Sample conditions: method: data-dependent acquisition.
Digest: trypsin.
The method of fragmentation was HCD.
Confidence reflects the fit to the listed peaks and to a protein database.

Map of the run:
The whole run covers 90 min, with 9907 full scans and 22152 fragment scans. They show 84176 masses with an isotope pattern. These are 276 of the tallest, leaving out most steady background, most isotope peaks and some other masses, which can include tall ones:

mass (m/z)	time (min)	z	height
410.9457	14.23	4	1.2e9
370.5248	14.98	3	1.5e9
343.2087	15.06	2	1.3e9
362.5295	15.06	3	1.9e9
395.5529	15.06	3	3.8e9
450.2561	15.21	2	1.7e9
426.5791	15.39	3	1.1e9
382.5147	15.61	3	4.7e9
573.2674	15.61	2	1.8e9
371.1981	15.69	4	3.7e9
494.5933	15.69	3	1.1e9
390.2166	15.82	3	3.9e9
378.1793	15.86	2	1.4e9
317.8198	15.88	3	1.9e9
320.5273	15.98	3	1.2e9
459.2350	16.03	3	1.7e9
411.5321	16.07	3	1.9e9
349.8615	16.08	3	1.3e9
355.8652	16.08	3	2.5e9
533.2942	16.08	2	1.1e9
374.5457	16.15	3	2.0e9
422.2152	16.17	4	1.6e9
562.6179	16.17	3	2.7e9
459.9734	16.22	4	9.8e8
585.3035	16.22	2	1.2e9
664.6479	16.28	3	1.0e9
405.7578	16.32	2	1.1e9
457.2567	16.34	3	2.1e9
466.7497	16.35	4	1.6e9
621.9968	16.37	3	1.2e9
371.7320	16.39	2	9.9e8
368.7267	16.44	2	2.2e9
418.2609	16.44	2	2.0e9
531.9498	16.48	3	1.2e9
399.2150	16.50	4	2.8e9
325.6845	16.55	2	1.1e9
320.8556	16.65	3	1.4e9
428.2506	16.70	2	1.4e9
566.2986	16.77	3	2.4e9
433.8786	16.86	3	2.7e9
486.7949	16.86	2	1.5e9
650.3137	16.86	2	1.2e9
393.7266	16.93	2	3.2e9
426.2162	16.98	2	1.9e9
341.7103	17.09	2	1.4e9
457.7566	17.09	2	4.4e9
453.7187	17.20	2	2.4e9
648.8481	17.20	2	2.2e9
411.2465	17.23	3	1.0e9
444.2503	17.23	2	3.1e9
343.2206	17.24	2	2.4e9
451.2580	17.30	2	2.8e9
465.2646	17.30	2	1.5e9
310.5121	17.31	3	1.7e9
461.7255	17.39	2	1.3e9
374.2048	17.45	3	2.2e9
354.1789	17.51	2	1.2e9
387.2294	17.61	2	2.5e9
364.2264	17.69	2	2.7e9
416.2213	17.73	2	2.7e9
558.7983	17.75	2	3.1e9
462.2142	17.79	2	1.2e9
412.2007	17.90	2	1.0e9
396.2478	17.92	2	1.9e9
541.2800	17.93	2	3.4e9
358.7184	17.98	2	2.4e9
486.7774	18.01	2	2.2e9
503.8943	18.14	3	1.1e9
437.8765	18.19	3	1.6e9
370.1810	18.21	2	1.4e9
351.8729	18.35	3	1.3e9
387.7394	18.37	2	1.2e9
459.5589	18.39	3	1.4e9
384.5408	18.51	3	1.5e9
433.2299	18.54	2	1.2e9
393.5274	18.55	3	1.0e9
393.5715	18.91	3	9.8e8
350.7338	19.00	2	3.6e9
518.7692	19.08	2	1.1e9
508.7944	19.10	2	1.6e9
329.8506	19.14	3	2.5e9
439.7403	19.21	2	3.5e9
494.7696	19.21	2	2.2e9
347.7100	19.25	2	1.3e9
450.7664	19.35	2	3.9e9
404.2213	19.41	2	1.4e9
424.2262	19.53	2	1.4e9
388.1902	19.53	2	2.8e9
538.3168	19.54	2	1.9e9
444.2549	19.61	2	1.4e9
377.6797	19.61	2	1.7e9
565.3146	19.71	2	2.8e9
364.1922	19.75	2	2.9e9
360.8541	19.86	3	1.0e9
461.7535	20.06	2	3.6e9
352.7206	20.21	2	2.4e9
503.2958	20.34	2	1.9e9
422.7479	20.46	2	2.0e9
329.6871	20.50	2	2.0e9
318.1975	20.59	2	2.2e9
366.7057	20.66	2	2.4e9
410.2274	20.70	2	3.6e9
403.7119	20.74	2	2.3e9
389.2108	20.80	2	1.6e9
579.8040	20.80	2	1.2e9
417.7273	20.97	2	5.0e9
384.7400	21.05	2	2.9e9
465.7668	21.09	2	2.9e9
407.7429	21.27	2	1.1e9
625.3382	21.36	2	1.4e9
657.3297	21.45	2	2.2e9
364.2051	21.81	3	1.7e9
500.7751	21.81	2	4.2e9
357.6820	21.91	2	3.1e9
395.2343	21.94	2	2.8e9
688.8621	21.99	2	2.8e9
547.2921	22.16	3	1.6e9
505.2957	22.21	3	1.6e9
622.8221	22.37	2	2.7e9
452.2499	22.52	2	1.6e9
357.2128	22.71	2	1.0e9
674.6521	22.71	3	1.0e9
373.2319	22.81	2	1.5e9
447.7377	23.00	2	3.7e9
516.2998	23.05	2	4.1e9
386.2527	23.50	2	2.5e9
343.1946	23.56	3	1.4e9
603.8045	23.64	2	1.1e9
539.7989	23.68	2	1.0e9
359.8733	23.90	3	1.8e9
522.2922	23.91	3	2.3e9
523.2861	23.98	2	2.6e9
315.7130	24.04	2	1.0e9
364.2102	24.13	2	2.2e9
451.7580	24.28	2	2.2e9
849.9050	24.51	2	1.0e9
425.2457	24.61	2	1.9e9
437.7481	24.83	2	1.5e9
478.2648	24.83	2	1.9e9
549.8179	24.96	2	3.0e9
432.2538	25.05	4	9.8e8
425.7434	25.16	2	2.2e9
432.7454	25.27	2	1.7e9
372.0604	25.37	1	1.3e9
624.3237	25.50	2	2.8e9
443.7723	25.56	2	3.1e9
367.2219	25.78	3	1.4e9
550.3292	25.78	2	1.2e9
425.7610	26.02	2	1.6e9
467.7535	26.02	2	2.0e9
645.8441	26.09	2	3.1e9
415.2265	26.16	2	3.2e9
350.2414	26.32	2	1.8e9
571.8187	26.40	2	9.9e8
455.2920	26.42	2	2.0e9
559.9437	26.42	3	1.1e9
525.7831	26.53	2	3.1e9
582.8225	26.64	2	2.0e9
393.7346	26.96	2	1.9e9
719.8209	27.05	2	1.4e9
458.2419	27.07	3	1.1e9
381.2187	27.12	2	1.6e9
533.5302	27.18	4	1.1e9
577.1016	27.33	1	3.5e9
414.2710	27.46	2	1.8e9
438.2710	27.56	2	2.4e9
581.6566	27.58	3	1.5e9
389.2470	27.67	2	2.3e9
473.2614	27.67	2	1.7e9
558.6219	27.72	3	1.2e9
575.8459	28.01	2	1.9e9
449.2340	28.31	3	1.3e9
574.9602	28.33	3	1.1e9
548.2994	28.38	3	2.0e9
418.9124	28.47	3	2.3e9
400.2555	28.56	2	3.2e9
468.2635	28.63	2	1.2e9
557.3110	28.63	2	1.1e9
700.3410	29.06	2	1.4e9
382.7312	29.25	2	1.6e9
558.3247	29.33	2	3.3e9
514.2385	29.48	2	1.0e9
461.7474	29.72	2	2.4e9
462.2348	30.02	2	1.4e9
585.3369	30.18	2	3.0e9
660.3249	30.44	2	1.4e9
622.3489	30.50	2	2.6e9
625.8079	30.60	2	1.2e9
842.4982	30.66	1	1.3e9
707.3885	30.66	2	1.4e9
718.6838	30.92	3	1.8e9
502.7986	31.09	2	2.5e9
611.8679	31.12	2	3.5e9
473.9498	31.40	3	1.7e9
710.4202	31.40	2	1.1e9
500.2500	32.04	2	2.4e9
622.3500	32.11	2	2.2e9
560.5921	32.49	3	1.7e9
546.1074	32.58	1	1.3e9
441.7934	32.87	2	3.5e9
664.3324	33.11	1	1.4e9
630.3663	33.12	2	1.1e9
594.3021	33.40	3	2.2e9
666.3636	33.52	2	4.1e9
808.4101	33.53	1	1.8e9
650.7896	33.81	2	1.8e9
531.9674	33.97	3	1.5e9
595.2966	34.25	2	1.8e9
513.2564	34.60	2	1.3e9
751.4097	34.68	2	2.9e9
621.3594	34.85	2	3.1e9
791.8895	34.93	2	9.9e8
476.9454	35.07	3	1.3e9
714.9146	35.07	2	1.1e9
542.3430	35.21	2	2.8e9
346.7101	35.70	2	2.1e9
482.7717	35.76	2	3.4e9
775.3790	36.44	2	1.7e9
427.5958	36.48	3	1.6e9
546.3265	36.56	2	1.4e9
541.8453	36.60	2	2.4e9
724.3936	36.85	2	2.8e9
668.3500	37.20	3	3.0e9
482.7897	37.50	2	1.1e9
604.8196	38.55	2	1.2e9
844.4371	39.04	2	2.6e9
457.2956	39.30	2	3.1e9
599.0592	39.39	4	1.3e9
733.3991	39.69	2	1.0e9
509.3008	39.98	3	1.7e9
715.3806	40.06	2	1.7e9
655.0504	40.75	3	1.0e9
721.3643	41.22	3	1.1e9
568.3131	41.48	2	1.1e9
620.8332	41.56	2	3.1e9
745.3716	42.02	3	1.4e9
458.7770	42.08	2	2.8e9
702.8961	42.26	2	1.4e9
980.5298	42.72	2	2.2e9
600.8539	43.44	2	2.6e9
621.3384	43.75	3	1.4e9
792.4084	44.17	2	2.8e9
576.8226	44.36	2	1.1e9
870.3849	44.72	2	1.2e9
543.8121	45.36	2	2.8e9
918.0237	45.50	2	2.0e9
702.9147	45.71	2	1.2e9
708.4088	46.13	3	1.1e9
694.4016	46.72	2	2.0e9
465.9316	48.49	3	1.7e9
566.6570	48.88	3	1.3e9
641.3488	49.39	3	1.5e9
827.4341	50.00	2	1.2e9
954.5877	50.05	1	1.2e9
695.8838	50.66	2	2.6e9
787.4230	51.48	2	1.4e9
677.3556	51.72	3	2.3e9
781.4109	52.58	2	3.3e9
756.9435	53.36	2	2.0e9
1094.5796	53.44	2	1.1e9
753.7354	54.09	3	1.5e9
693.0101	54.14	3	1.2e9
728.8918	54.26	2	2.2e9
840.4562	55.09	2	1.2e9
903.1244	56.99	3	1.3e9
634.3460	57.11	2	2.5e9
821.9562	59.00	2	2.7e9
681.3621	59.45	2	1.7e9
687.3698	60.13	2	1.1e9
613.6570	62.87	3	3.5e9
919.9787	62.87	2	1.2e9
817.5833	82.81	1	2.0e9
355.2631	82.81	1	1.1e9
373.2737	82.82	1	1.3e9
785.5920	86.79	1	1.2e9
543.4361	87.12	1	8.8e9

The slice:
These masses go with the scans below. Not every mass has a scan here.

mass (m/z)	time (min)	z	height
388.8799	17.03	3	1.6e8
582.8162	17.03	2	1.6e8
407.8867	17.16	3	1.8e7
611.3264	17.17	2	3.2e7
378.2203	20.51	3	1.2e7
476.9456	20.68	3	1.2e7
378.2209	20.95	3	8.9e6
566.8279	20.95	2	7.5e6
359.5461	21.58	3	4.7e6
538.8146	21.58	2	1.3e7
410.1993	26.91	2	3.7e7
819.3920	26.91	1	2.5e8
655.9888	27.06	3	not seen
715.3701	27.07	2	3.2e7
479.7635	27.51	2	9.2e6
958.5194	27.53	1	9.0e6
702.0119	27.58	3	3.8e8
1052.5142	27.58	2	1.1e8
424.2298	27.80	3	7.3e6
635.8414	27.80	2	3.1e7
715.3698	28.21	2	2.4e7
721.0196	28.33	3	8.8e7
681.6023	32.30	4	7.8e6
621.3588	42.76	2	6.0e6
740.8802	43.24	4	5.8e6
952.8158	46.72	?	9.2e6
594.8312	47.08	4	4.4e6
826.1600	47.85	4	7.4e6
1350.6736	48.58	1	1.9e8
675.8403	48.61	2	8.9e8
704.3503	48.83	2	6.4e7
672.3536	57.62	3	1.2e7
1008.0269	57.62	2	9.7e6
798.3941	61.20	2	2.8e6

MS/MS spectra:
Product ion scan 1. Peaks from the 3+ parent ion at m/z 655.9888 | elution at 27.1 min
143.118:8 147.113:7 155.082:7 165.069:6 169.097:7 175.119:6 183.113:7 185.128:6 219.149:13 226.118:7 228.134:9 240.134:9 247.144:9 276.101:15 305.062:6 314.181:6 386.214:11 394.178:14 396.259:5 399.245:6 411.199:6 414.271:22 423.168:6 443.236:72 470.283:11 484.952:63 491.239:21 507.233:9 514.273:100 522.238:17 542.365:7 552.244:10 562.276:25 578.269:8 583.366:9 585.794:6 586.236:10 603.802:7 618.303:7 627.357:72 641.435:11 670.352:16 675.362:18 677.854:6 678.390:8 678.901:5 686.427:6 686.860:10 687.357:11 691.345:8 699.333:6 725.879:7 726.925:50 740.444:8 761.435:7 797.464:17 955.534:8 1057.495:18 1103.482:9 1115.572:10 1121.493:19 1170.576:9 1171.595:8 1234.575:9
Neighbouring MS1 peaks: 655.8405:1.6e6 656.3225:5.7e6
Rank 1: VFM[Oxidation]QPASE[Carbamidomethyl]GTGIIAGGAMR
Assignment confidence: less likely, 35%
Peaks accounted for: 175.119 is y1, 219.149 is a2, 247.144 is b2, 386.214 is y8-17^2, 394.178 is b3, 491.239 is y5, 522.238 is b4, 562.276 is y6, 675.362 is y7, 1057.495 is b10-64, 1103.482 is b10-18, 1121.493 is b10, 1171.595 is y12-18

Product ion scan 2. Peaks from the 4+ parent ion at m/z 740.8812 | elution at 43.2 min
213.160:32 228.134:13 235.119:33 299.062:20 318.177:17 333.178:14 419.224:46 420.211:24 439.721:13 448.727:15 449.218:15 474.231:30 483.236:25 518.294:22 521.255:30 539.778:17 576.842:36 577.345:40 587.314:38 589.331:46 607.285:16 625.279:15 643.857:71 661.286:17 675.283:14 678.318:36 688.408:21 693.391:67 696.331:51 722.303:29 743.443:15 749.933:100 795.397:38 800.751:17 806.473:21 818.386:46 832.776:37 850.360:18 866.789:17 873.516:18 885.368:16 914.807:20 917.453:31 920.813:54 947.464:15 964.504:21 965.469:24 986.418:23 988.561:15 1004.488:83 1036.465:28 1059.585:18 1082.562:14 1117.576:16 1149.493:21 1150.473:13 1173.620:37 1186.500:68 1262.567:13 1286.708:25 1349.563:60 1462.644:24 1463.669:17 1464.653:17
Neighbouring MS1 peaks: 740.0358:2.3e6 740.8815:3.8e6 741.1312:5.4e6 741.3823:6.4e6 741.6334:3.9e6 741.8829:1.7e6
Rank 1: AEYTPHVDTGDYIIVLNADK[Carbamidomethyl]VAVTGNK
Assignment confidence: more likely than not, 70%
Peaks accounted for: 213.160 is internal IV, 228.134 is internal LN, 235.119 is internal PH, 318.177 is y3, 419.224 is y4, 449.218 is internal PHVD, 518.294 is y5, 587.314 is y11^2, 589.331 is y6, 607.285 is internal PHVDTG, 643.857 is y12^2, 675.283 is b12^2, 693.391 is y13^2, 749.933 is y14^2, 806.473 is y15^2, 832.776 is y23^3, 873.516 is y8, 920.813 is y25^3, 1059.585 is y10, 1173.620 is y11, 1186.500 is b11, 1286.708 is y12, 1349.563 is b12, 1462.644 is b13

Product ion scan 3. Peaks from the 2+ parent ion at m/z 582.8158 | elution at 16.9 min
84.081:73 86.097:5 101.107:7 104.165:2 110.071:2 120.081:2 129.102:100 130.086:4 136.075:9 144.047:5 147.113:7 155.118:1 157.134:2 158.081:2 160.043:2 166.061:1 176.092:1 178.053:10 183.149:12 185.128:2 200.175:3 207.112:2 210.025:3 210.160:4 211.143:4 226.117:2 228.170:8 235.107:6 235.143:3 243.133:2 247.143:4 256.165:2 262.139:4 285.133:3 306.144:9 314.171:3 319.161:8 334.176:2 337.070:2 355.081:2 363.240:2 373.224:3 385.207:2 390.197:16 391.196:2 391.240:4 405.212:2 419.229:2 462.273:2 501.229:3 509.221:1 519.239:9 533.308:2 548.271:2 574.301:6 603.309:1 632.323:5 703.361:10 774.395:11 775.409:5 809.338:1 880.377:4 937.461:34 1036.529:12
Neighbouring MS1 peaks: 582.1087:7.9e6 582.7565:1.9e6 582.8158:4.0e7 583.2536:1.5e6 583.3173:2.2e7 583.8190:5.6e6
Rank 1: KVYAAIEAGDK
Assignment confidence: almost certain, 99%
Peaks accounted for: 84.081 is imm. K-17, 86.097 is imm. L/I, 101.107 is a1, 129.102 is y1-18, 130.086 is y1-17, 136.075 is imm. Y, 147.113 is y1, 200.175 is a2, 210.160 is b2-18, 211.143 is b2-17, 228.170 is b2, 256.165 is internal AAI, 262.139 is y2, 306.144 is internal YAA, 314.171 is internal AIE, 319.161 is y3, 334.176 is internal VYA, 363.240 is a3, 373.224 is b3-18, 385.207 is internal AAIE, 390.197 is y4, 405.212 is internal VYAA, 419.229 is internal YAAI, 462.273 is b4, 501.229 is y5-18, 519.239 is y5, 533.308 is b5, 574.301 is prec-17^2, 632.323 is y6, 703.361 is y7, 774.395 is y8, 937.461 is y9, 1036.529 is y10

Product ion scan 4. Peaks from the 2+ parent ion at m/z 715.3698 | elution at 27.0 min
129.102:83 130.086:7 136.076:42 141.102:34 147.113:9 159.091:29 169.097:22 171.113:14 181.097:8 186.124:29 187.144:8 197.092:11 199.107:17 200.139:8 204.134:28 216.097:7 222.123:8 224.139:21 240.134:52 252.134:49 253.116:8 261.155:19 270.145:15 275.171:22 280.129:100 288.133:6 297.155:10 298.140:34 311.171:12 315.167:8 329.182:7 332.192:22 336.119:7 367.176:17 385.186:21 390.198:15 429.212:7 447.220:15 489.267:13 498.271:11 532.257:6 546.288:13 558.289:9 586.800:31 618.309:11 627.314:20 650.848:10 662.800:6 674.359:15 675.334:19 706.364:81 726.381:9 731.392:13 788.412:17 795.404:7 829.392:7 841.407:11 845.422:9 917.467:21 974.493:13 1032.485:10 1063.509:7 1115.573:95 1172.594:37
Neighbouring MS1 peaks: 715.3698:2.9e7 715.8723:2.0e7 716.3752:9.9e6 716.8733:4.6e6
Rank 1: EK[Carbamidomethyl]PTWLEVDAGK
Assignment confidence: about even, 60%
Other contenders: [Carbamidomethyl]-EKPTWLEVDAGK, less likely, 10%
The doubt is over which residue is modified.
Peaks accounted for, taking the likeliest candidate: 129.102 is y1-18, 130.086 is y1-17, 147.113 is y1, 159.091 is imm. W, 186.124 is y2-18, 204.134 is y2, 275.171 is y3, 297.155 is b2-18, 298.140 is b2-17, 315.167 is b2, 367.176 is internal PTW-18, 385.186 is internal PTW, 390.198 is y4, 429.212 is internal WLE, 489.267 is y5, 498.271 is internal PTWL, 558.289 is y10^2, 618.309 is y6, 627.314 is internal PTWLE, 650.848 is y11^2, 706.364 is prec-18^2, 726.381 is internal PTWLEV, 731.392 is y7, 795.404 is b6-17, 917.467 is y8, 1115.573 is y10

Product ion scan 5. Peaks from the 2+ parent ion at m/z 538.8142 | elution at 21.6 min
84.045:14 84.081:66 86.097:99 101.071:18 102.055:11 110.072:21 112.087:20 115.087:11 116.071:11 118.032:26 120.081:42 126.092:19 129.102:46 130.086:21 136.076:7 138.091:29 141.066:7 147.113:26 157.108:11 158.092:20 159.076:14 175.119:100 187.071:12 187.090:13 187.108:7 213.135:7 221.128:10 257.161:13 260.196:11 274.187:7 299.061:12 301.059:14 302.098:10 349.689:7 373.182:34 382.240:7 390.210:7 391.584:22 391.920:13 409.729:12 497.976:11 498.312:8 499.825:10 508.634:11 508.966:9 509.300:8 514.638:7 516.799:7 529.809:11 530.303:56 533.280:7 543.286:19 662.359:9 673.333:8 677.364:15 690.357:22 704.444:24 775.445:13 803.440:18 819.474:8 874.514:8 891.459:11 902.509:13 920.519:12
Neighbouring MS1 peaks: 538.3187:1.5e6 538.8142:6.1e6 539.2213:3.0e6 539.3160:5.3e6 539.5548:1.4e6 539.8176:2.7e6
Rank 1: RTDK[Acetyl]FIVR
Assignment confidence: highly likely, 90%
Peaks accounted for: 86.097 is imm. L/I, 112.087 is imm. R-17, 120.081 is imm. F, 126.092 is imm. K(ac)-17, 157.108 is y1-18, 158.092 is y1-17, 175.119 is y1, 257.161 is y2-17, 274.187 is y2, 373.182 is b3, 529.809 is prec-18^2, 530.303 is prec-17^2, 543.286 is b4, 662.359 is a5, 673.333 is b5-17, 690.357 is b5, 704.444 is y5, 775.445 is a6, 803.440 is b6, 819.474 is y6, 874.514 is a7, 902.509 is b7, 920.519 is y7

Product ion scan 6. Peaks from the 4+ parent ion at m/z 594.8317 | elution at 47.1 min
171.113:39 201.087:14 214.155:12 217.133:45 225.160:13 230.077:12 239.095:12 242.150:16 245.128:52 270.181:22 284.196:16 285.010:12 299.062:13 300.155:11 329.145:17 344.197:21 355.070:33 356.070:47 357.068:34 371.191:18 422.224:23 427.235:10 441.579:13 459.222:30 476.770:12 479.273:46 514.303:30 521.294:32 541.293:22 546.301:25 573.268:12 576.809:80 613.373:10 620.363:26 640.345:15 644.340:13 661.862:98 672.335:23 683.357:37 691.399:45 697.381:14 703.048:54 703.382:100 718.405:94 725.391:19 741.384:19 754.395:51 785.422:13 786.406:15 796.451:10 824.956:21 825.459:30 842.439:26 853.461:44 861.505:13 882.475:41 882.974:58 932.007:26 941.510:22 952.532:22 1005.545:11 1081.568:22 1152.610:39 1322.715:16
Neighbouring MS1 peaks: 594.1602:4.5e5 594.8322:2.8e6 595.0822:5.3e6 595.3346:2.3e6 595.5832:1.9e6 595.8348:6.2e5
Rank 1: IGVPFVDGGVIK[Acetyl]AEVVAHGRGEK
Assignment confidence: highly likely, 90%
Peaks accounted for: 171.113 is b2, 201.087 is internal AE, 214.155 is internal K[Acetyl]A-28, 217.133 is internal PF-28, 230.077 is internal DGG, 242.150 is internal K[Acetyl]A, 245.128 is internal PF, 270.181 is b3, 284.196 is internal IK[Acetyl], 300.155 is internal AEV, 329.145 is internal VDGG, 344.197 is internal VPF, 371.191 is internal K[Acetyl]AE, 422.224 is internal AHGR, 427.235 is y8^2, 441.579 is y12^3, 459.222 is internal PFVD, 476.770 is y9^2, 479.273 is y13^3, 514.303 is b5, 541.293 is y10^2, 546.301 is y5, 573.268 is internal PFVDGG, 576.809 is y11^2, 613.373 is b6, 661.862 is y12^2, 683.357 is y6, 703.048 is y20^3, 703.382 is y20^3+i, 718.405 is y13^2, 754.395 is y7, 785.422 is b8, 796.451 is y15^2, 824.956 is y16^2, 825.459 is y16^2+i, 842.439 is b9, 853.461 is y8, 882.475 is y17^2, 882.974 is y17^2+i, 932.007 is y18^2, 941.510 is b10, 952.532 is y9, 1005.545 is y19^2, 1081.568 is y10, 1152.610 is y11, 1322.715 is y12

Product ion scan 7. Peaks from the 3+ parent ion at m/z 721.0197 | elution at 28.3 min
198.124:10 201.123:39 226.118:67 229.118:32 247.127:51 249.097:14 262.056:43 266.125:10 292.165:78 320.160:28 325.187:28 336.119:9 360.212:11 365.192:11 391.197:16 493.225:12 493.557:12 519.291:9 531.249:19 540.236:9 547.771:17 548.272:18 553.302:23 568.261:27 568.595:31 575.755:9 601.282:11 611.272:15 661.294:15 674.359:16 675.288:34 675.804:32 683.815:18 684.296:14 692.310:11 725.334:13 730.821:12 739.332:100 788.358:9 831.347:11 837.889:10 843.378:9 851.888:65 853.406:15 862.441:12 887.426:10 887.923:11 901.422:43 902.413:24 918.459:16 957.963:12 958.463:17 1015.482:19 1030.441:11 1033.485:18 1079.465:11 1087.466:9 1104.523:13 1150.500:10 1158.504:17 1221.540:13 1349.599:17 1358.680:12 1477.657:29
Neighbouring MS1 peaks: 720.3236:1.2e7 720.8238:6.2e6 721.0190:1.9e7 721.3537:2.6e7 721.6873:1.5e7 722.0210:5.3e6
Rank 1: [Carbamidomethyl]-VYAGNEHNHAAQQPQVLDI
Assignment confidence: more likely than not, 65%
Peaks accounted for: 198.124 is internal QP-28, 226.118 is internal QP, 229.118 is y2-18, 247.127 is y2, 292.165 is a2, 320.160 is b2, 325.187 is internal PQV, 360.212 is y3, 391.197 is b3, 540.236 is b9^2, 553.302 is internal PQVLD, 575.755 is b10^2, 611.272 is b11^2, 730.821 is b13-17^2, 739.332 is b13^2, 843.378 is b15-17^2, 851.888 is b15^2, 901.422 is b16^2, 957.963 is b17^2, 958.463 is b17^2+i, 1015.482 is b18^2, 1079.465 is b9, 1150.500 is b10, 1221.540 is b11, 1349.599 is b12, 1477.657 is b13

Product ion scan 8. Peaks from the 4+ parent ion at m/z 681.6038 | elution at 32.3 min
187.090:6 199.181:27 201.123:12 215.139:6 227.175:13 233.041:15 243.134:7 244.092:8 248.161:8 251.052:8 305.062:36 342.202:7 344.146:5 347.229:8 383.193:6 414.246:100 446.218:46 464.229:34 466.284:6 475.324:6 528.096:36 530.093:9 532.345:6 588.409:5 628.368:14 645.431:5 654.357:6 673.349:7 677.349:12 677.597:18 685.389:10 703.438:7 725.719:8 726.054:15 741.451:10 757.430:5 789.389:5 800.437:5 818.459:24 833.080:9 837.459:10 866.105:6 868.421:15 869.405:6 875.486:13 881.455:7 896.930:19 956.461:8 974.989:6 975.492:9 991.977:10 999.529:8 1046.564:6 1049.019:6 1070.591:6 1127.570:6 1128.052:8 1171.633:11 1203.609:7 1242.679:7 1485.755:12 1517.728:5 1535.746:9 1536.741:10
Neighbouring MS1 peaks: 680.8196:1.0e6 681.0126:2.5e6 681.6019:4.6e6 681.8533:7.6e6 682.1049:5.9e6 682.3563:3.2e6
Rank 1: KVLESAIANAEH[Carbamidomethyl]NDGADIDDLKVTK
Assignment confidence: about even, 45%
Other contenders: KVLESAIANAE[Carbamidomethyl]HNDGADIDDLKVTK, less likely, 10%; KVLESAIANAEHND[Carbamidomethyl]GADIDDLKVTK, less likely, 10%
The doubt is over which residue is modified.
Peaks accounted for, taking the likeliest candidate: 248.161 is y2, 347.229 is y3, 466.284 is y8^2, 475.324 is y4, 588.409 is y5, 628.368 is b6, 677.349 is prec-17^4, 677.597 is prec-17^4+i, 703.438 is y6, 741.451 is b7, 818.459 is y7, 896.930 is b17^2, 956.461 is y17^2, 991.977 is y18^2, 1046.564 is y9

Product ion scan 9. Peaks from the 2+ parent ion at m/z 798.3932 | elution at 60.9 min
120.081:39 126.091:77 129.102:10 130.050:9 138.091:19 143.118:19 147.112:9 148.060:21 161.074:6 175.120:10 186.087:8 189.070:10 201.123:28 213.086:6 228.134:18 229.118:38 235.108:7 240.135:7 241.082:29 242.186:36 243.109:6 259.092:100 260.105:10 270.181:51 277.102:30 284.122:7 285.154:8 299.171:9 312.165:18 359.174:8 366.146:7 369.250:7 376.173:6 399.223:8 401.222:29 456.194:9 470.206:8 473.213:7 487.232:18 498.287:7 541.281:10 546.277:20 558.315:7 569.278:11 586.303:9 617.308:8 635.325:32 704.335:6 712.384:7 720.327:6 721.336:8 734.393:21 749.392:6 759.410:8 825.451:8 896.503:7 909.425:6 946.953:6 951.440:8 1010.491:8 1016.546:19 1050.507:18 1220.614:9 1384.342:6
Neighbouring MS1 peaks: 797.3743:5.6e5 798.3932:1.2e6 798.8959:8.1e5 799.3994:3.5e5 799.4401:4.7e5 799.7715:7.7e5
Rank 1: GMINAVSFMVK[Acetyl]VEE
Assignment confidence: highly likely, 90%
Peaks accounted for: 120.081 is imm. F, 126.091 is imm. K(ac)-17, 130.050 is y1-18, 143.118 is imm. K(ac), 148.060 is y1, 161.074 is a2, 189.070 is b2, 259.092 is y2-18, 277.102 is y2, 285.154 is internal NAV, 299.171 is internal INA, 359.174 is internal MIN, 366.146 is internal SFM, 369.250 is internal VK[Acetyl]V, 376.173 is y3, 399.223 is internal K[Acetyl]VE, 401.222 is internal MVK[Acetyl], 470.206 is b5-17, 487.232 is b5, 498.287 is internal VK[Acetyl]VE, 546.277 is y4, 569.278 is b6-17, 586.303 is b6, 951.440 is b9, 1010.491 is y8, 1050.507 is b10, 1220.614 is b11

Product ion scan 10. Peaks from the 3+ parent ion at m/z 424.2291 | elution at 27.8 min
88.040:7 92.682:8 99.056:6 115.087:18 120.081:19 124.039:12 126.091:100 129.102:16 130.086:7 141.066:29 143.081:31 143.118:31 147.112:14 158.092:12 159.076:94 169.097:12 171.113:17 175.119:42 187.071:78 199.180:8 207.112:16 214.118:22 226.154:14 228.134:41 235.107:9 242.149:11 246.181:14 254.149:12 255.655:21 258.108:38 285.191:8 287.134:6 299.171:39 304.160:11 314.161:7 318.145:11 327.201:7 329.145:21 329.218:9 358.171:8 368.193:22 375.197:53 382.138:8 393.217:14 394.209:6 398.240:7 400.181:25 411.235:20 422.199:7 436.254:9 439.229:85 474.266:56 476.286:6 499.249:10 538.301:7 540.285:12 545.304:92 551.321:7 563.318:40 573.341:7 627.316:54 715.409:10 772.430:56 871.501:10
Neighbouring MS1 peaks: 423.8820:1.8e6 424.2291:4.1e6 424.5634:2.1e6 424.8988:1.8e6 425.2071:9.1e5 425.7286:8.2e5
Rank 1: DAAAAVGK[Acetyl]AVAER
Assignment confidence: highly likely, 90%
Peaks accounted for: 88.040 is a1, 115.087 is internal AA-28, 126.091 is imm. K(ac)-17, 143.081 is internal AA, 143.118 is imm. K(ac), 158.092 is y1-17, 159.076 is a2, 171.113 is internal AV, 175.119 is y1, 187.071 is b2, 214.118 is internal AAA, 228.134 is internal GK[Acetyl], 242.149 is internal K[Acetyl]A, 258.108 is b3, 287.134 is y2-17, 299.171 is internal GK[Acetyl]A, 304.160 is y2, 327.201 is internal VGK[Acetyl], 329.145 is b4, 358.171 is y3-17, 375.197 is y3, 398.240 is internal AVGK[Acetyl], 400.181 is b5, 436.254 is y8^2, 474.266 is y4, 499.249 is b6, 545.304 is y5, 715.409 is y6, 772.430 is y7, 871.501 is y8

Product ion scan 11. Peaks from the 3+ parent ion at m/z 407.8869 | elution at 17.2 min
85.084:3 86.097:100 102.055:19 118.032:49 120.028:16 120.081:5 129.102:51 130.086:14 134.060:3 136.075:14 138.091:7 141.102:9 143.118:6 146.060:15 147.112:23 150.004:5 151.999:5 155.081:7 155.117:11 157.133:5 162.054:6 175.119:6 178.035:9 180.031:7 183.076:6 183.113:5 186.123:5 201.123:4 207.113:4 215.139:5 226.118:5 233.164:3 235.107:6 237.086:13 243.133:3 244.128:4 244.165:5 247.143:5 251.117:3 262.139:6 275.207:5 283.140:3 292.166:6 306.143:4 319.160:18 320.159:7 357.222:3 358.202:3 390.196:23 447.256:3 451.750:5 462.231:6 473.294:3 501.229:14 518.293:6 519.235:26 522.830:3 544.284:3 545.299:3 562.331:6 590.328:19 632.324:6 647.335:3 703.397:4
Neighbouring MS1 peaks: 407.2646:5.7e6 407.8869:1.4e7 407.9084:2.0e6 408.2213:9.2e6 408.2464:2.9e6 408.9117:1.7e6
Relative to scan 3, the neutral mass is about 57.02 Da heavier. The peaks in common include scan 3's y1, y2, y3, y4, y5 and y6. Moved by the same mass: that scan's b5 to 590.328.
Rank 1: [Carbamidomethyl]-KVYAAIEAGDK
Assignment confidence: about even, 60%
Other contenders: K[Carbamidomethyl]VYAAIEAGDK, less likely, 20%
The doubt is over which residue is modified.
Peaks accounted for, taking the likeliest candidate: 86.097 is imm. L/I, 102.055 is imm. E, 129.102 is y1-18, 130.086 is y1-17, 136.075 is imm. Y, 147.112 is y1, 186.123 is b1, 207.113 is internal YA-28, 215.139 is internal IE-28, 235.107 is internal YA, 243.133 is internal IE, 244.128 is y2-18, 251.117 is y5-18^2, 262.139 is y2, 306.143 is internal YAA, 319.160 is y3, 390.196 is y4, 501.229 is y5-18, 519.235 is y5, 562.331 is a5, 590.328 is b5, 632.324 is y6

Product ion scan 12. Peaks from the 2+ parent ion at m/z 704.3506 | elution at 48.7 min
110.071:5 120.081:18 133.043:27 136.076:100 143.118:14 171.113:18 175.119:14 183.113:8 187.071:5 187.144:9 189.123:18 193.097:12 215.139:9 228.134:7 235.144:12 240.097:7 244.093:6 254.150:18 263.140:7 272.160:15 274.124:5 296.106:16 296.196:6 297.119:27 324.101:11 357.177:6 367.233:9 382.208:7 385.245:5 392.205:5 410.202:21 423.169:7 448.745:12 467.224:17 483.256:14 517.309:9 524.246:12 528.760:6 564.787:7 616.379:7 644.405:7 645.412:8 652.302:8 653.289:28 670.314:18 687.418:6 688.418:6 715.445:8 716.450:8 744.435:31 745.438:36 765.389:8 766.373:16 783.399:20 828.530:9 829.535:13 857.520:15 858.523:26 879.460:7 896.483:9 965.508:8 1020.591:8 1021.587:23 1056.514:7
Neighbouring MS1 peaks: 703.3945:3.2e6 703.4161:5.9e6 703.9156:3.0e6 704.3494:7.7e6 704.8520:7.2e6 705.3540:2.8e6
Rank 1: no peptide assigned

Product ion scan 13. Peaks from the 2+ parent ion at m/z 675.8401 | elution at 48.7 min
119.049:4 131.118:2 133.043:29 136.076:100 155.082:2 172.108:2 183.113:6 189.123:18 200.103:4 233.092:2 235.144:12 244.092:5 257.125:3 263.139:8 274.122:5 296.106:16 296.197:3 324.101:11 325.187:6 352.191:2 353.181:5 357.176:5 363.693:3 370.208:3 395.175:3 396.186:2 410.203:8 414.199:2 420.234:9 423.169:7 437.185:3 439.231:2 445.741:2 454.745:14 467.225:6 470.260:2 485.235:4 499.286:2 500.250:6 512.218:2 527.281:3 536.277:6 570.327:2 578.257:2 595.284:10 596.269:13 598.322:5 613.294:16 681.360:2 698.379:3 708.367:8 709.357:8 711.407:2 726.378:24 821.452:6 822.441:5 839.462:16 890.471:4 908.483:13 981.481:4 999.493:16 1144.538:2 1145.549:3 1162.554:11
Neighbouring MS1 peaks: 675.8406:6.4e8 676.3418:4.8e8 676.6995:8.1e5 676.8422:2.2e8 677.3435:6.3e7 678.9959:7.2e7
Rank 1: QAGLGGEIIC[Carbamidomethyl]YVA
Assignment confidence: highly likely, 90%
Other contenders: QAGLGGEILC[Carbamidomethyl]YVA, less likely, 10%
The sequence fits with Ile and with Leu.
Peaks accounted for, taking the likeliest candidate: 133.043 is imm. C(cam), 136.076 is imm. Y, 172.108 is a2, 189.123 is y2, 200.103 is b2, 235.144 is internal YV-28, 244.092 is internal GGE, 257.125 is b3, 263.139 is internal YV, 274.122 is internal IC[Carbamidomethyl], 296.106 is internal C[Carbamidomethyl]Y-28, 324.101 is internal C[Carbamidomethyl]Y, 352.191 is y3, 353.181 is b4-17, 357.176 is internal LGGE, 370.208 is b4, 410.203 is b5-17, 423.169 is internal C[Carbamidomethyl]YV, 437.185 is internal IC[Carbamidomethyl]Y, 467.225 is b6-17, 512.218 is y4, 595.284 is b7-18, 596.269 is b7-17, 613.294 is b7, 698.379 is a8, 708.367 is b8-18, 709.357 is b8-17, 726.378 is b8, 821.452 is b9-18, 822.441 is b9-17, 839.462 is b9, 999.493 is b10, 1144.538 is b11-18, 1162.554 is b11

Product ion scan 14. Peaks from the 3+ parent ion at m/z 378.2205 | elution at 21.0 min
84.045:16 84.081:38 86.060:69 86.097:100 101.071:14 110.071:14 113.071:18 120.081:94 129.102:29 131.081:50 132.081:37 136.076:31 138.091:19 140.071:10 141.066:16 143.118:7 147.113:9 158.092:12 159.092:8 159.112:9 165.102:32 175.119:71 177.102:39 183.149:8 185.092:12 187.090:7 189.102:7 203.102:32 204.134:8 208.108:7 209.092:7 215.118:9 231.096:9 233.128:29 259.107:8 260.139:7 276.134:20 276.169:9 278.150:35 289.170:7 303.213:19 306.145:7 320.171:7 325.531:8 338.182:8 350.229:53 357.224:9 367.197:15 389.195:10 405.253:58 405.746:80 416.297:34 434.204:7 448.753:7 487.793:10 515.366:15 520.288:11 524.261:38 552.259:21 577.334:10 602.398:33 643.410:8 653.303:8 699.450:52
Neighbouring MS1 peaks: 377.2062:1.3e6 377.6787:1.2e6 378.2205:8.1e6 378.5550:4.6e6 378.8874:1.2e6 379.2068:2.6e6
Rank 1: [Carbamidomethyl]-TFQPSVLKR
Assignment confidence: highly likely, 85%
Peaks accounted for: 84.045 is imm. Q-17, 84.081 is imm. K-17, 86.097 is imm. L/I, 101.071 is imm. Q, 120.081 is imm. F, 131.081 is a1, 158.092 is y1-17, 175.119 is y1, 185.092 is internal PS, 276.134 is internal FQ, 278.150 is a2, 303.213 is y2, 306.145 is b2, 325.531 is y8^3, 350.229 is y6^2, 405.253 is y7-18^2, 405.746 is y7-17^2, 416.297 is y3, 434.204 is b3, 487.793 is y8^2, 515.366 is y4, 602.398 is y5, 699.450 is y6

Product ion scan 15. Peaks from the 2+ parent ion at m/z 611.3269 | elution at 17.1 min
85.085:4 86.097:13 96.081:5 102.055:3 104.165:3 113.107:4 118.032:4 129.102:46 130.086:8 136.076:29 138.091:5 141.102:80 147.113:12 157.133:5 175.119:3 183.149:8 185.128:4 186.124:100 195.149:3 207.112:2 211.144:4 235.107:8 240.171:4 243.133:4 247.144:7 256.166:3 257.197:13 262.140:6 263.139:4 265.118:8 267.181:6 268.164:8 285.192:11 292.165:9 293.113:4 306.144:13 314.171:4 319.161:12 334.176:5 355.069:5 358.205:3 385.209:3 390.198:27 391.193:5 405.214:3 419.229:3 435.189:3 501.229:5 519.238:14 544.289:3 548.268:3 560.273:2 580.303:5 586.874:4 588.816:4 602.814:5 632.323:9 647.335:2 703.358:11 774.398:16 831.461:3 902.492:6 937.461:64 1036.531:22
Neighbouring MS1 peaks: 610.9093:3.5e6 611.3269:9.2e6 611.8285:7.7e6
Against scan 3, the neutral mass is about 57.02 Da heavier. The peaks in common include that scan's y3, y4, y5, y6, y7, y8, y9 and y10. Shifted by that mass: scan 3's b2 to 285.192.
Rank 1: [Carbamidomethyl]-KVYAAIEAGDK
Assignment confidence: more likely than not, 75%
Other contenders: K[Carbamidomethyl]VYAAIEAGDK, less likely, 15%
The doubt is over which residue is modified.
Peaks accounted for, taking the likeliest candidate: 86.097 is imm. L/I, 102.055 is imm. E, 129.102 is y1-18, 130.086 is y1-17, 136.076 is imm. Y, 147.113 is y1, 157.133 is internal AI-28, 185.128 is internal AI, 186.124 is b1, 207.112 is internal YA-28, 235.107 is internal YA, 243.133 is internal IE, 256.166 is internal AAI, 257.197 is a2, 262.140 is y2, 263.139 is internal VY, 267.181 is b2-18, 268.164 is b2-17, 285.192 is b2, 306.144 is internal YAA, 314.171 is internal AIE, 319.161 is y3, 334.176 is internal VYA, 385.209 is internal AAIE, 390.198 is y4, 405.214 is internal VYAA, 419.229 is internal YAAI, 501.229 is y5-18, 519.238 is y5, 602.814 is prec-17^2, 632.323 is y6, 703.358 is y7, 774.398 is y8, 937.461 is y9, 1036.531 is y10

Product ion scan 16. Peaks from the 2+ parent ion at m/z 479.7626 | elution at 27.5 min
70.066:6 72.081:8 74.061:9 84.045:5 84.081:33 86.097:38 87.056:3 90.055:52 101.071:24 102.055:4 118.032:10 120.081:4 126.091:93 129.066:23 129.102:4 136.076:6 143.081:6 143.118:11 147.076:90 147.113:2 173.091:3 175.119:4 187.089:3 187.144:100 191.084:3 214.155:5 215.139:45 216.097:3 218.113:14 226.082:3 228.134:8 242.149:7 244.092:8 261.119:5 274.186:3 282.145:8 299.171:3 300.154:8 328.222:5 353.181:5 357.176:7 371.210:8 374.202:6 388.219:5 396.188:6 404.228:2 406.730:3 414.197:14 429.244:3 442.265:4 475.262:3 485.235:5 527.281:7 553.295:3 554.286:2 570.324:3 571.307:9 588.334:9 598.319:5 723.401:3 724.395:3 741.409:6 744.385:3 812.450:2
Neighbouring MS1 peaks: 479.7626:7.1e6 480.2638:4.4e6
Rank 1: TLLNEK[Acetyl]AGA
Assignment confidence: highly likely, 90%
Peaks accounted for: 74.061 is a1, 84.045 is imm. E-18, 86.097 is imm. L/I, 87.056 is imm. N, 90.055 is y1, 102.055 is imm. E, 126.091 is imm. K(ac)-17, 129.066 is y2-18, 143.118 is imm. K(ac), 147.076 is y2, 187.144 is a2, 214.155 is internal K[Acetyl]A-28, 215.139 is b2, 216.097 is internal NE-28, 218.113 is y3, 226.082 is internal NE-18, 228.134 is internal LN, 242.149 is internal K[Acetyl]A, 244.092 is internal NE, 282.145 is internal EK[Acetyl]-18, 299.171 is internal K[Acetyl]AG, 300.154 is internal EK[Acetyl], 328.222 is b3, 357.176 is internal LNE, 371.210 is b6^2, 388.219 is y4, 396.188 is internal NEK[Acetyl]-18, 406.730 is b7^2, 414.197 is internal NEK[Acetyl], 429.244 is y8^2, 442.265 is b4, 485.235 is internal NEK[Acetyl]A, 527.281 is internal LNEK[Acetyl], 553.295 is b5-18, 554.286 is b5-17, 571.307 is b5, 723.401 is b6-18, 741.409 is b6, 744.385 is y7, 812.450 is b7

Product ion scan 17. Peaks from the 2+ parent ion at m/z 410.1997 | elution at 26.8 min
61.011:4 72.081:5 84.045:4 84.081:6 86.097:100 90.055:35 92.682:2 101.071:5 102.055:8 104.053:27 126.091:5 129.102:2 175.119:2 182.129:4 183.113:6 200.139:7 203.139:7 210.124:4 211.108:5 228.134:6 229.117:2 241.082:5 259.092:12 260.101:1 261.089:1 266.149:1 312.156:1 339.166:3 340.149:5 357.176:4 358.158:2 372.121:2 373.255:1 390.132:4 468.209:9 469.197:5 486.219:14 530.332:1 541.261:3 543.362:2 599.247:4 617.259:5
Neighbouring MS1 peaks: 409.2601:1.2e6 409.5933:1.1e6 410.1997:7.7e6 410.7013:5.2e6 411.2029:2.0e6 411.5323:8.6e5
Rank 1: QVEEMLA
Assignment confidence: almost certain, 99%
Peaks accounted for: 72.081 is imm. V, 84.045 is imm. E-18, 86.097 is imm. L/I, 90.055 is y1, 101.071 is a1, 102.055 is imm. E, 104.053 is imm. M, 200.139 is a2, 203.139 is y2, 210.124 is b2-18, 211.108 is b2-17, 228.134 is b2, 229.117 is internal VE, 241.082 is internal EE-18, 259.092 is internal EE, 261.089 is internal EM, 339.166 is b3-18, 340.149 is b3-17, 357.176 is b3, 358.158 is internal VEE, 372.121 is internal EEM-18, 390.132 is internal EEM, 468.209 is b4-18, 469.197 is b4-17, 486.219 is b4, 599.247 is b5-18, 617.259 is b5

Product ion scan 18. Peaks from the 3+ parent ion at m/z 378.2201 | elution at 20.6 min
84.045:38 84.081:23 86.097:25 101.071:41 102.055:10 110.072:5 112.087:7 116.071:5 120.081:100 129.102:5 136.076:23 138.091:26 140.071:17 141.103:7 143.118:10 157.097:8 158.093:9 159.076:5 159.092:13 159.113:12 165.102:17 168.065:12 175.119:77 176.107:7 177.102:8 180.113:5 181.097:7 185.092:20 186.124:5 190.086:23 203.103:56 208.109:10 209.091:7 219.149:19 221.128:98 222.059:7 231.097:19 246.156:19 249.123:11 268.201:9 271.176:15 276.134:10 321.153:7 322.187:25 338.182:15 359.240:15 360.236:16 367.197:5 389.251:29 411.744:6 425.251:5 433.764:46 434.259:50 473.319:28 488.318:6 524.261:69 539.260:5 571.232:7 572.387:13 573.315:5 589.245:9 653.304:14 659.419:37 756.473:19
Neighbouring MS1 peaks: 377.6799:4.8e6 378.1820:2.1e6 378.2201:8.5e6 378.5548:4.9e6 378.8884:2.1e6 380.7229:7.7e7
Rank 1: TFQPSVLK[Carbamidomethyl]R
Assignment confidence: highly likely, 90%
Peaks accounted for: 84.045 is imm. Q-17, 86.097 is imm. L/I, 101.071 is imm. Q, 112.087 is imm. R-17, 120.081 is imm. F, 157.097 is internal PS-28, 158.093 is y1-17, 175.119 is y1, 185.092 is internal PS, 221.128 is a2, 249.123 is b2, 276.134 is internal FQ, 360.236 is y2, 433.764 is y7-18^2, 434.259 is y7-17^2, 473.319 is y3, 572.387 is y4, 659.419 is y5, 756.473 is y6

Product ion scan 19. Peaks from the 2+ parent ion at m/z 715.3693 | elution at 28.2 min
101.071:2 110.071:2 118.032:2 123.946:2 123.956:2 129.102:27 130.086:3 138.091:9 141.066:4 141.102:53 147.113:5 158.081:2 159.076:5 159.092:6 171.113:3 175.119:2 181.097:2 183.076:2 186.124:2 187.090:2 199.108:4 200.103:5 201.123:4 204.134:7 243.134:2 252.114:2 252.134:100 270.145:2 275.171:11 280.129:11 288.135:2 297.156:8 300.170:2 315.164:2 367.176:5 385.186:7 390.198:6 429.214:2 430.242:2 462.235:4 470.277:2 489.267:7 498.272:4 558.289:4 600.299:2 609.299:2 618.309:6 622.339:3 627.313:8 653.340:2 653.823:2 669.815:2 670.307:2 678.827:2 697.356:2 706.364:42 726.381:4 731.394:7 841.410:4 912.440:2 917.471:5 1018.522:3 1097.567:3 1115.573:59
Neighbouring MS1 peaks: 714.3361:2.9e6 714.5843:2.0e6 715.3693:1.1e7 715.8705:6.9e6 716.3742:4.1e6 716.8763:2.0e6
Rank 1: [Carbamidomethyl]-EKPTWLEVDAGK
Assignment confidence: more likely than not, 70%
Other contenders: E[Carbamidomethyl]KPTWLEVDAGK, less likely, 15%
The doubt is over which residue is modified.
Peaks accounted for, taking the likeliest candidate: 129.102 is y1-18, 130.086 is y1-17, 147.113 is y1, 159.076 is a1, 159.092 is imm. W, 186.124 is y2-18, 204.134 is y2, 275.171 is y3, 297.156 is b2-18, 315.164 is b2, 367.176 is internal PTW-18, 385.186 is internal PTW, 390.198 is y4, 429.214 is internal WLE, 462.235 is b7-18^2, 489.267 is y5, 498.272 is internal PTWL, 558.289 is y10^2, 600.299 is y6-18, 618.309 is y6, 622.339 is y11^2, 627.313 is internal PTWLE, 706.364 is prec-18^2, 726.381 is internal PTWLEV, 731.394 is y7, 917.471 is y8, 1018.522 is y9, 1097.567 is y10-18, 1115.573 is y10

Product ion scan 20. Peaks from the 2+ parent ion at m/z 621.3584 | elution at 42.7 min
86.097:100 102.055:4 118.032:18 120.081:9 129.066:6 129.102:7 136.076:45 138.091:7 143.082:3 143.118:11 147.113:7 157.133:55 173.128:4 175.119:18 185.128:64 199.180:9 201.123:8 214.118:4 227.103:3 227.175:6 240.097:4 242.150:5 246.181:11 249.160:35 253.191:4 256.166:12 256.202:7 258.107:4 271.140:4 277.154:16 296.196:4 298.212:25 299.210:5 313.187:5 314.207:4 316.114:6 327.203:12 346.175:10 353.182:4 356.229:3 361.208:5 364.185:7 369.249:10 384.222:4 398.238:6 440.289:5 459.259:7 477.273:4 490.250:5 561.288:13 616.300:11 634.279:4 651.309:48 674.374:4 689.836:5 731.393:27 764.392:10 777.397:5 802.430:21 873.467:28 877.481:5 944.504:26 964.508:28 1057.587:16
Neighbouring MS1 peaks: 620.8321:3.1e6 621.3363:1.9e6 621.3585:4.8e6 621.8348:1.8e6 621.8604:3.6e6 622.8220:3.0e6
Rank 1: AILAAAGIAEDVK
Assignment confidence: almost certain, 99%
Peaks accounted for: 86.097 is imm. L/I, 102.055 is imm. E, 129.066 is internal AG, 129.102 is y1-18, 143.082 is internal AA, 147.113 is y1, 157.133 is a2, 185.128 is b2, 199.180 is internal IL-28, 214.118 is internal AAA, 227.175 is internal IL, 242.150 is internal AGI, 246.181 is y2, 256.166 is internal LAA, 271.140 is internal AAAG, 298.212 is b3, 313.187 is internal AAGI, 316.114 is internal AED, 327.203 is internal LAAA, 361.208 is y3, 369.249 is b4, 440.289 is b5, 490.250 is y4, 561.288 is y5, 674.374 is y6, 731.393 is y7, 802.430 is y8, 873.467 is y9, 944.504 is y10, 1057.587 is y11
Apparently also in the isolation window: YLSLLPYTDR (2+), giving 175.119 is y1, 277.154 is b2, 364.185 is b3, 477.273 is b4, 651.309 is y5, 764.392 is y6, 877.481 is y7, 964.508 is y8

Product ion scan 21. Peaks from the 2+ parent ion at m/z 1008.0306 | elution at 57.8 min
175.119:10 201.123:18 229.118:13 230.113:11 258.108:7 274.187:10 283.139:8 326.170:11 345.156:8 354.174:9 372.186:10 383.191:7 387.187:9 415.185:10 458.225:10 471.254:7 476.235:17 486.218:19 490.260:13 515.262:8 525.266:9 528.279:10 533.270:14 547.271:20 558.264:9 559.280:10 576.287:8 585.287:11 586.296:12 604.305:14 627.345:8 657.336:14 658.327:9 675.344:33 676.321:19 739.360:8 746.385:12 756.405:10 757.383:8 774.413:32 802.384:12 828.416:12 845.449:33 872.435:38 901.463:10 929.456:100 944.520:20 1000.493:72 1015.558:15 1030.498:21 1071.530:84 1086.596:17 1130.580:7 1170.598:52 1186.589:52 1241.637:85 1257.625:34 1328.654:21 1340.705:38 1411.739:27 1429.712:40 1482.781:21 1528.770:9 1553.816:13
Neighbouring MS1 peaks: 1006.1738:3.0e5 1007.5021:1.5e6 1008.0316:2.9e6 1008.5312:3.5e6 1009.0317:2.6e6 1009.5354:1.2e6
Rank 1: FGVSAAAAVAVAAGPVEAAEEK
Assignment confidence: almost certain, 99%
Peaks accounted for: 201.123 is internal VE-28, 229.118 is internal VE, 230.113 is internal SAA, 326.170 is internal PVE, 383.191 is internal GPVE, 387.187 is y3-18, 458.225 is y4-18, 476.235 is y4, 515.262 is b6-18, 533.270 is b6, 547.271 is y5, 586.296 is b7-18, 604.305 is b7, 657.336 is b8-18, 675.344 is b8, 756.405 is b9-18, 774.413 is b9, 845.449 is b10, 872.435 is y8, 929.456 is y9, 944.520 is b11, 1000.493 is y10, 1015.558 is b12, 1071.530 is y11, 1086.596 is b13, 1170.598 is y12, 1241.637 is y13, 1340.705 is y14, 1411.739 is y15, 1482.781 is y16, 1553.816 is y17

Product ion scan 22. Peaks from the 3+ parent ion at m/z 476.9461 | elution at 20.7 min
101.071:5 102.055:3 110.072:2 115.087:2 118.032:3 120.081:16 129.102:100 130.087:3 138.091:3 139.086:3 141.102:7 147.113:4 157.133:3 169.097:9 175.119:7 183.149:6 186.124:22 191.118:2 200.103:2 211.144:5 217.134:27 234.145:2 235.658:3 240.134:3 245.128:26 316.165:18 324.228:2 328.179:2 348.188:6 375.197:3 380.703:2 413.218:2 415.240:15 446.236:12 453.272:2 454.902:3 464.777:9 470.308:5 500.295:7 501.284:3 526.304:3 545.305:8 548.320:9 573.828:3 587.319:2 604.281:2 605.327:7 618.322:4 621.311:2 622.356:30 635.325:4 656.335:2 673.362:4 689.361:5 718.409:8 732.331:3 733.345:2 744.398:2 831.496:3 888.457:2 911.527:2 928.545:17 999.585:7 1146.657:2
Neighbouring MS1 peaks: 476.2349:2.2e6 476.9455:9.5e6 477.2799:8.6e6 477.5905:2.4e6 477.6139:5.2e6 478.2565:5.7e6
Rank 1: GKPFAPLLEKNSK
Assignment confidence: almost certain, 99%
Peaks accounted for: 102.055 is imm. E, 120.081 is imm. F, 129.102 is y1-18, 130.087 is y1-17, 147.113 is y1, 169.097 is b2-17, 186.124 is b2, 234.145 is y2, 316.165 is internal PFA, 324.228 is internal PLL, 348.188 is y3, 413.218 is b4-17, 415.240 is y11^3, 453.272 is internal PLLE, 464.777 is y8^2, 500.295 is y9^2, 501.284 is b5, 526.304 is internal PFAPL, 573.828 is y10^2, 587.319 is y5-18, 605.327 is y5, 622.356 is y11^2, 718.409 is y6, 831.496 is y7, 911.527 is y8-17, 928.545 is y8, 999.585 is y9, 1146.657 is y10

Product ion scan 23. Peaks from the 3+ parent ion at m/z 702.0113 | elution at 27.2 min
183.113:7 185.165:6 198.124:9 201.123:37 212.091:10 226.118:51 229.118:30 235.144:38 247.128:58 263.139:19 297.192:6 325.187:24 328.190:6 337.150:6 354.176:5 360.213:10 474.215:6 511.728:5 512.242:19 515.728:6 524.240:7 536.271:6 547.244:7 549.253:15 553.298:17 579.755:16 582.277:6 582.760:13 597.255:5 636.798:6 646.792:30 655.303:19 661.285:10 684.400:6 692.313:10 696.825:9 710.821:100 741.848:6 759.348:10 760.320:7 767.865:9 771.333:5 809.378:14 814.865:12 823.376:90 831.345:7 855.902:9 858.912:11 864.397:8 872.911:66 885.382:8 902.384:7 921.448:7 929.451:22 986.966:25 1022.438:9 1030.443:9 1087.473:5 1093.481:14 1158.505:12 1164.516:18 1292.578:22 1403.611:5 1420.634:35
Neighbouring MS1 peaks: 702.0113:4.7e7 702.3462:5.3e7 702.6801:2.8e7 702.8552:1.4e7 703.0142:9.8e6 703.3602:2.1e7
Rank 1: VYAGNEHNHAAQQPQVLDI
Assignment confidence: almost certain, 99%
Peaks accounted for: 198.124 is internal QP-28, 226.118 is internal QP, 229.118 is y2-18, 235.144 is a2, 247.128 is y2, 263.139 is b2, 325.187 is internal PQV, 354.176 is internal QQP, 360.213 is y3, 511.728 is b9^2, 547.244 is b10^2, 553.298 is internal PQVLD, 582.760 is b11^2, 646.792 is b12^2, 710.821 is b13^2, 759.348 is b14^2, 814.865 is b15-17^2, 823.376 is b15^2, 864.397 is b16-17^2, 872.911 is b16^2, 885.382 is b8, 921.448 is y17^2, 929.451 is b17^2, 986.966 is b18^2, 1022.438 is b9, 1093.481 is b10, 1164.516 is b11, 1292.578 is b12, 1403.611 is b13-17, 1420.634 is b13

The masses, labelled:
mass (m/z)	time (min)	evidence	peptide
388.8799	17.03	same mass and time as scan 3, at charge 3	KVYAAIEAGDK
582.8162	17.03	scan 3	KVYAAIEAGDK
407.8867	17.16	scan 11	[Carbamidomethyl]-KVYAAIEAGDK (site uncertain)
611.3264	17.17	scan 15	[Carbamidomethyl]-KVYAAIEAGDK (site uncertain)
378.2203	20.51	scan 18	TFQPSVLK[Carbamidomethyl]R
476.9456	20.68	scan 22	GKPFAPLLEKNSK
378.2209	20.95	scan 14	[Carbamidomethyl]-TFQPSVLKR
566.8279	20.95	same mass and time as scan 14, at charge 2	[Carbamidomethyl]-TFQPSVLKR
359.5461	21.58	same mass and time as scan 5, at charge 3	RTDK[Acetyl]FIVR
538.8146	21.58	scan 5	RTDK[Acetyl]FIVR
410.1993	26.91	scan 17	QVEEMLA
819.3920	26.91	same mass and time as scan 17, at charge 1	QVEEMLA
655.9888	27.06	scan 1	VFM[Oxidation]QPASE[Carbamidomethyl]GTGIIAGGAMR (only a guess)
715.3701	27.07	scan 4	EK[Carbamidomethyl]PTWLEVDAGK (uncertain)
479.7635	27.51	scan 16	TLLNEK[Acetyl]AGA
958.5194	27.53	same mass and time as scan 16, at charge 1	TLLNEK[Acetyl]AGA
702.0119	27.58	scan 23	VYAGNEHNHAAQQPQVLDI
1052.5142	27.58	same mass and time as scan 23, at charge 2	VYAGNEHNHAAQQPQVLDI
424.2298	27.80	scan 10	DAAAAVGK[Acetyl]AVAER
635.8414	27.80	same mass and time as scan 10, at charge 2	DAAAAVGK[Acetyl]AVAER
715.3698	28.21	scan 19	[Carbamidomethyl]-EKPTWLEVDAGK (site uncertain)
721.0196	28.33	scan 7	[Carbamidomethyl]-VYAGNEHNHAAQQPQVLDI (uncertain)
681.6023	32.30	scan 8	KVLESAIANAEH[Carbamidomethyl]NDGADIDDLKVTK (only a guess)
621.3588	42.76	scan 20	AILAAAGIAEDVK
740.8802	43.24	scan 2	AEYTPHVDTGDYIIVLNADK[Carbamidomethyl]VAVTGNK (uncertain)
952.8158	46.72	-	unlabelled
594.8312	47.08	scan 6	IGVPFVDGGVIK[Acetyl]AEVVAHGRGEK
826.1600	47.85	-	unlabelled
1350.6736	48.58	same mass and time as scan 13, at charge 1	QAGLGGEIIC[Carbamidomethyl]YVA
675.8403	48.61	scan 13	QAGLGGEIIC[Carbamidomethyl]YVA
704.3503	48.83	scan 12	unlabelled
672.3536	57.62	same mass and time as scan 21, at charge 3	FGVSAAAAVAVAAGPVEAAEEK
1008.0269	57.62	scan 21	FGVSAAAAVAVAAGPVEAAEEK
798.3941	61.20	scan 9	GMINAVSFMVK[Acetyl]VEE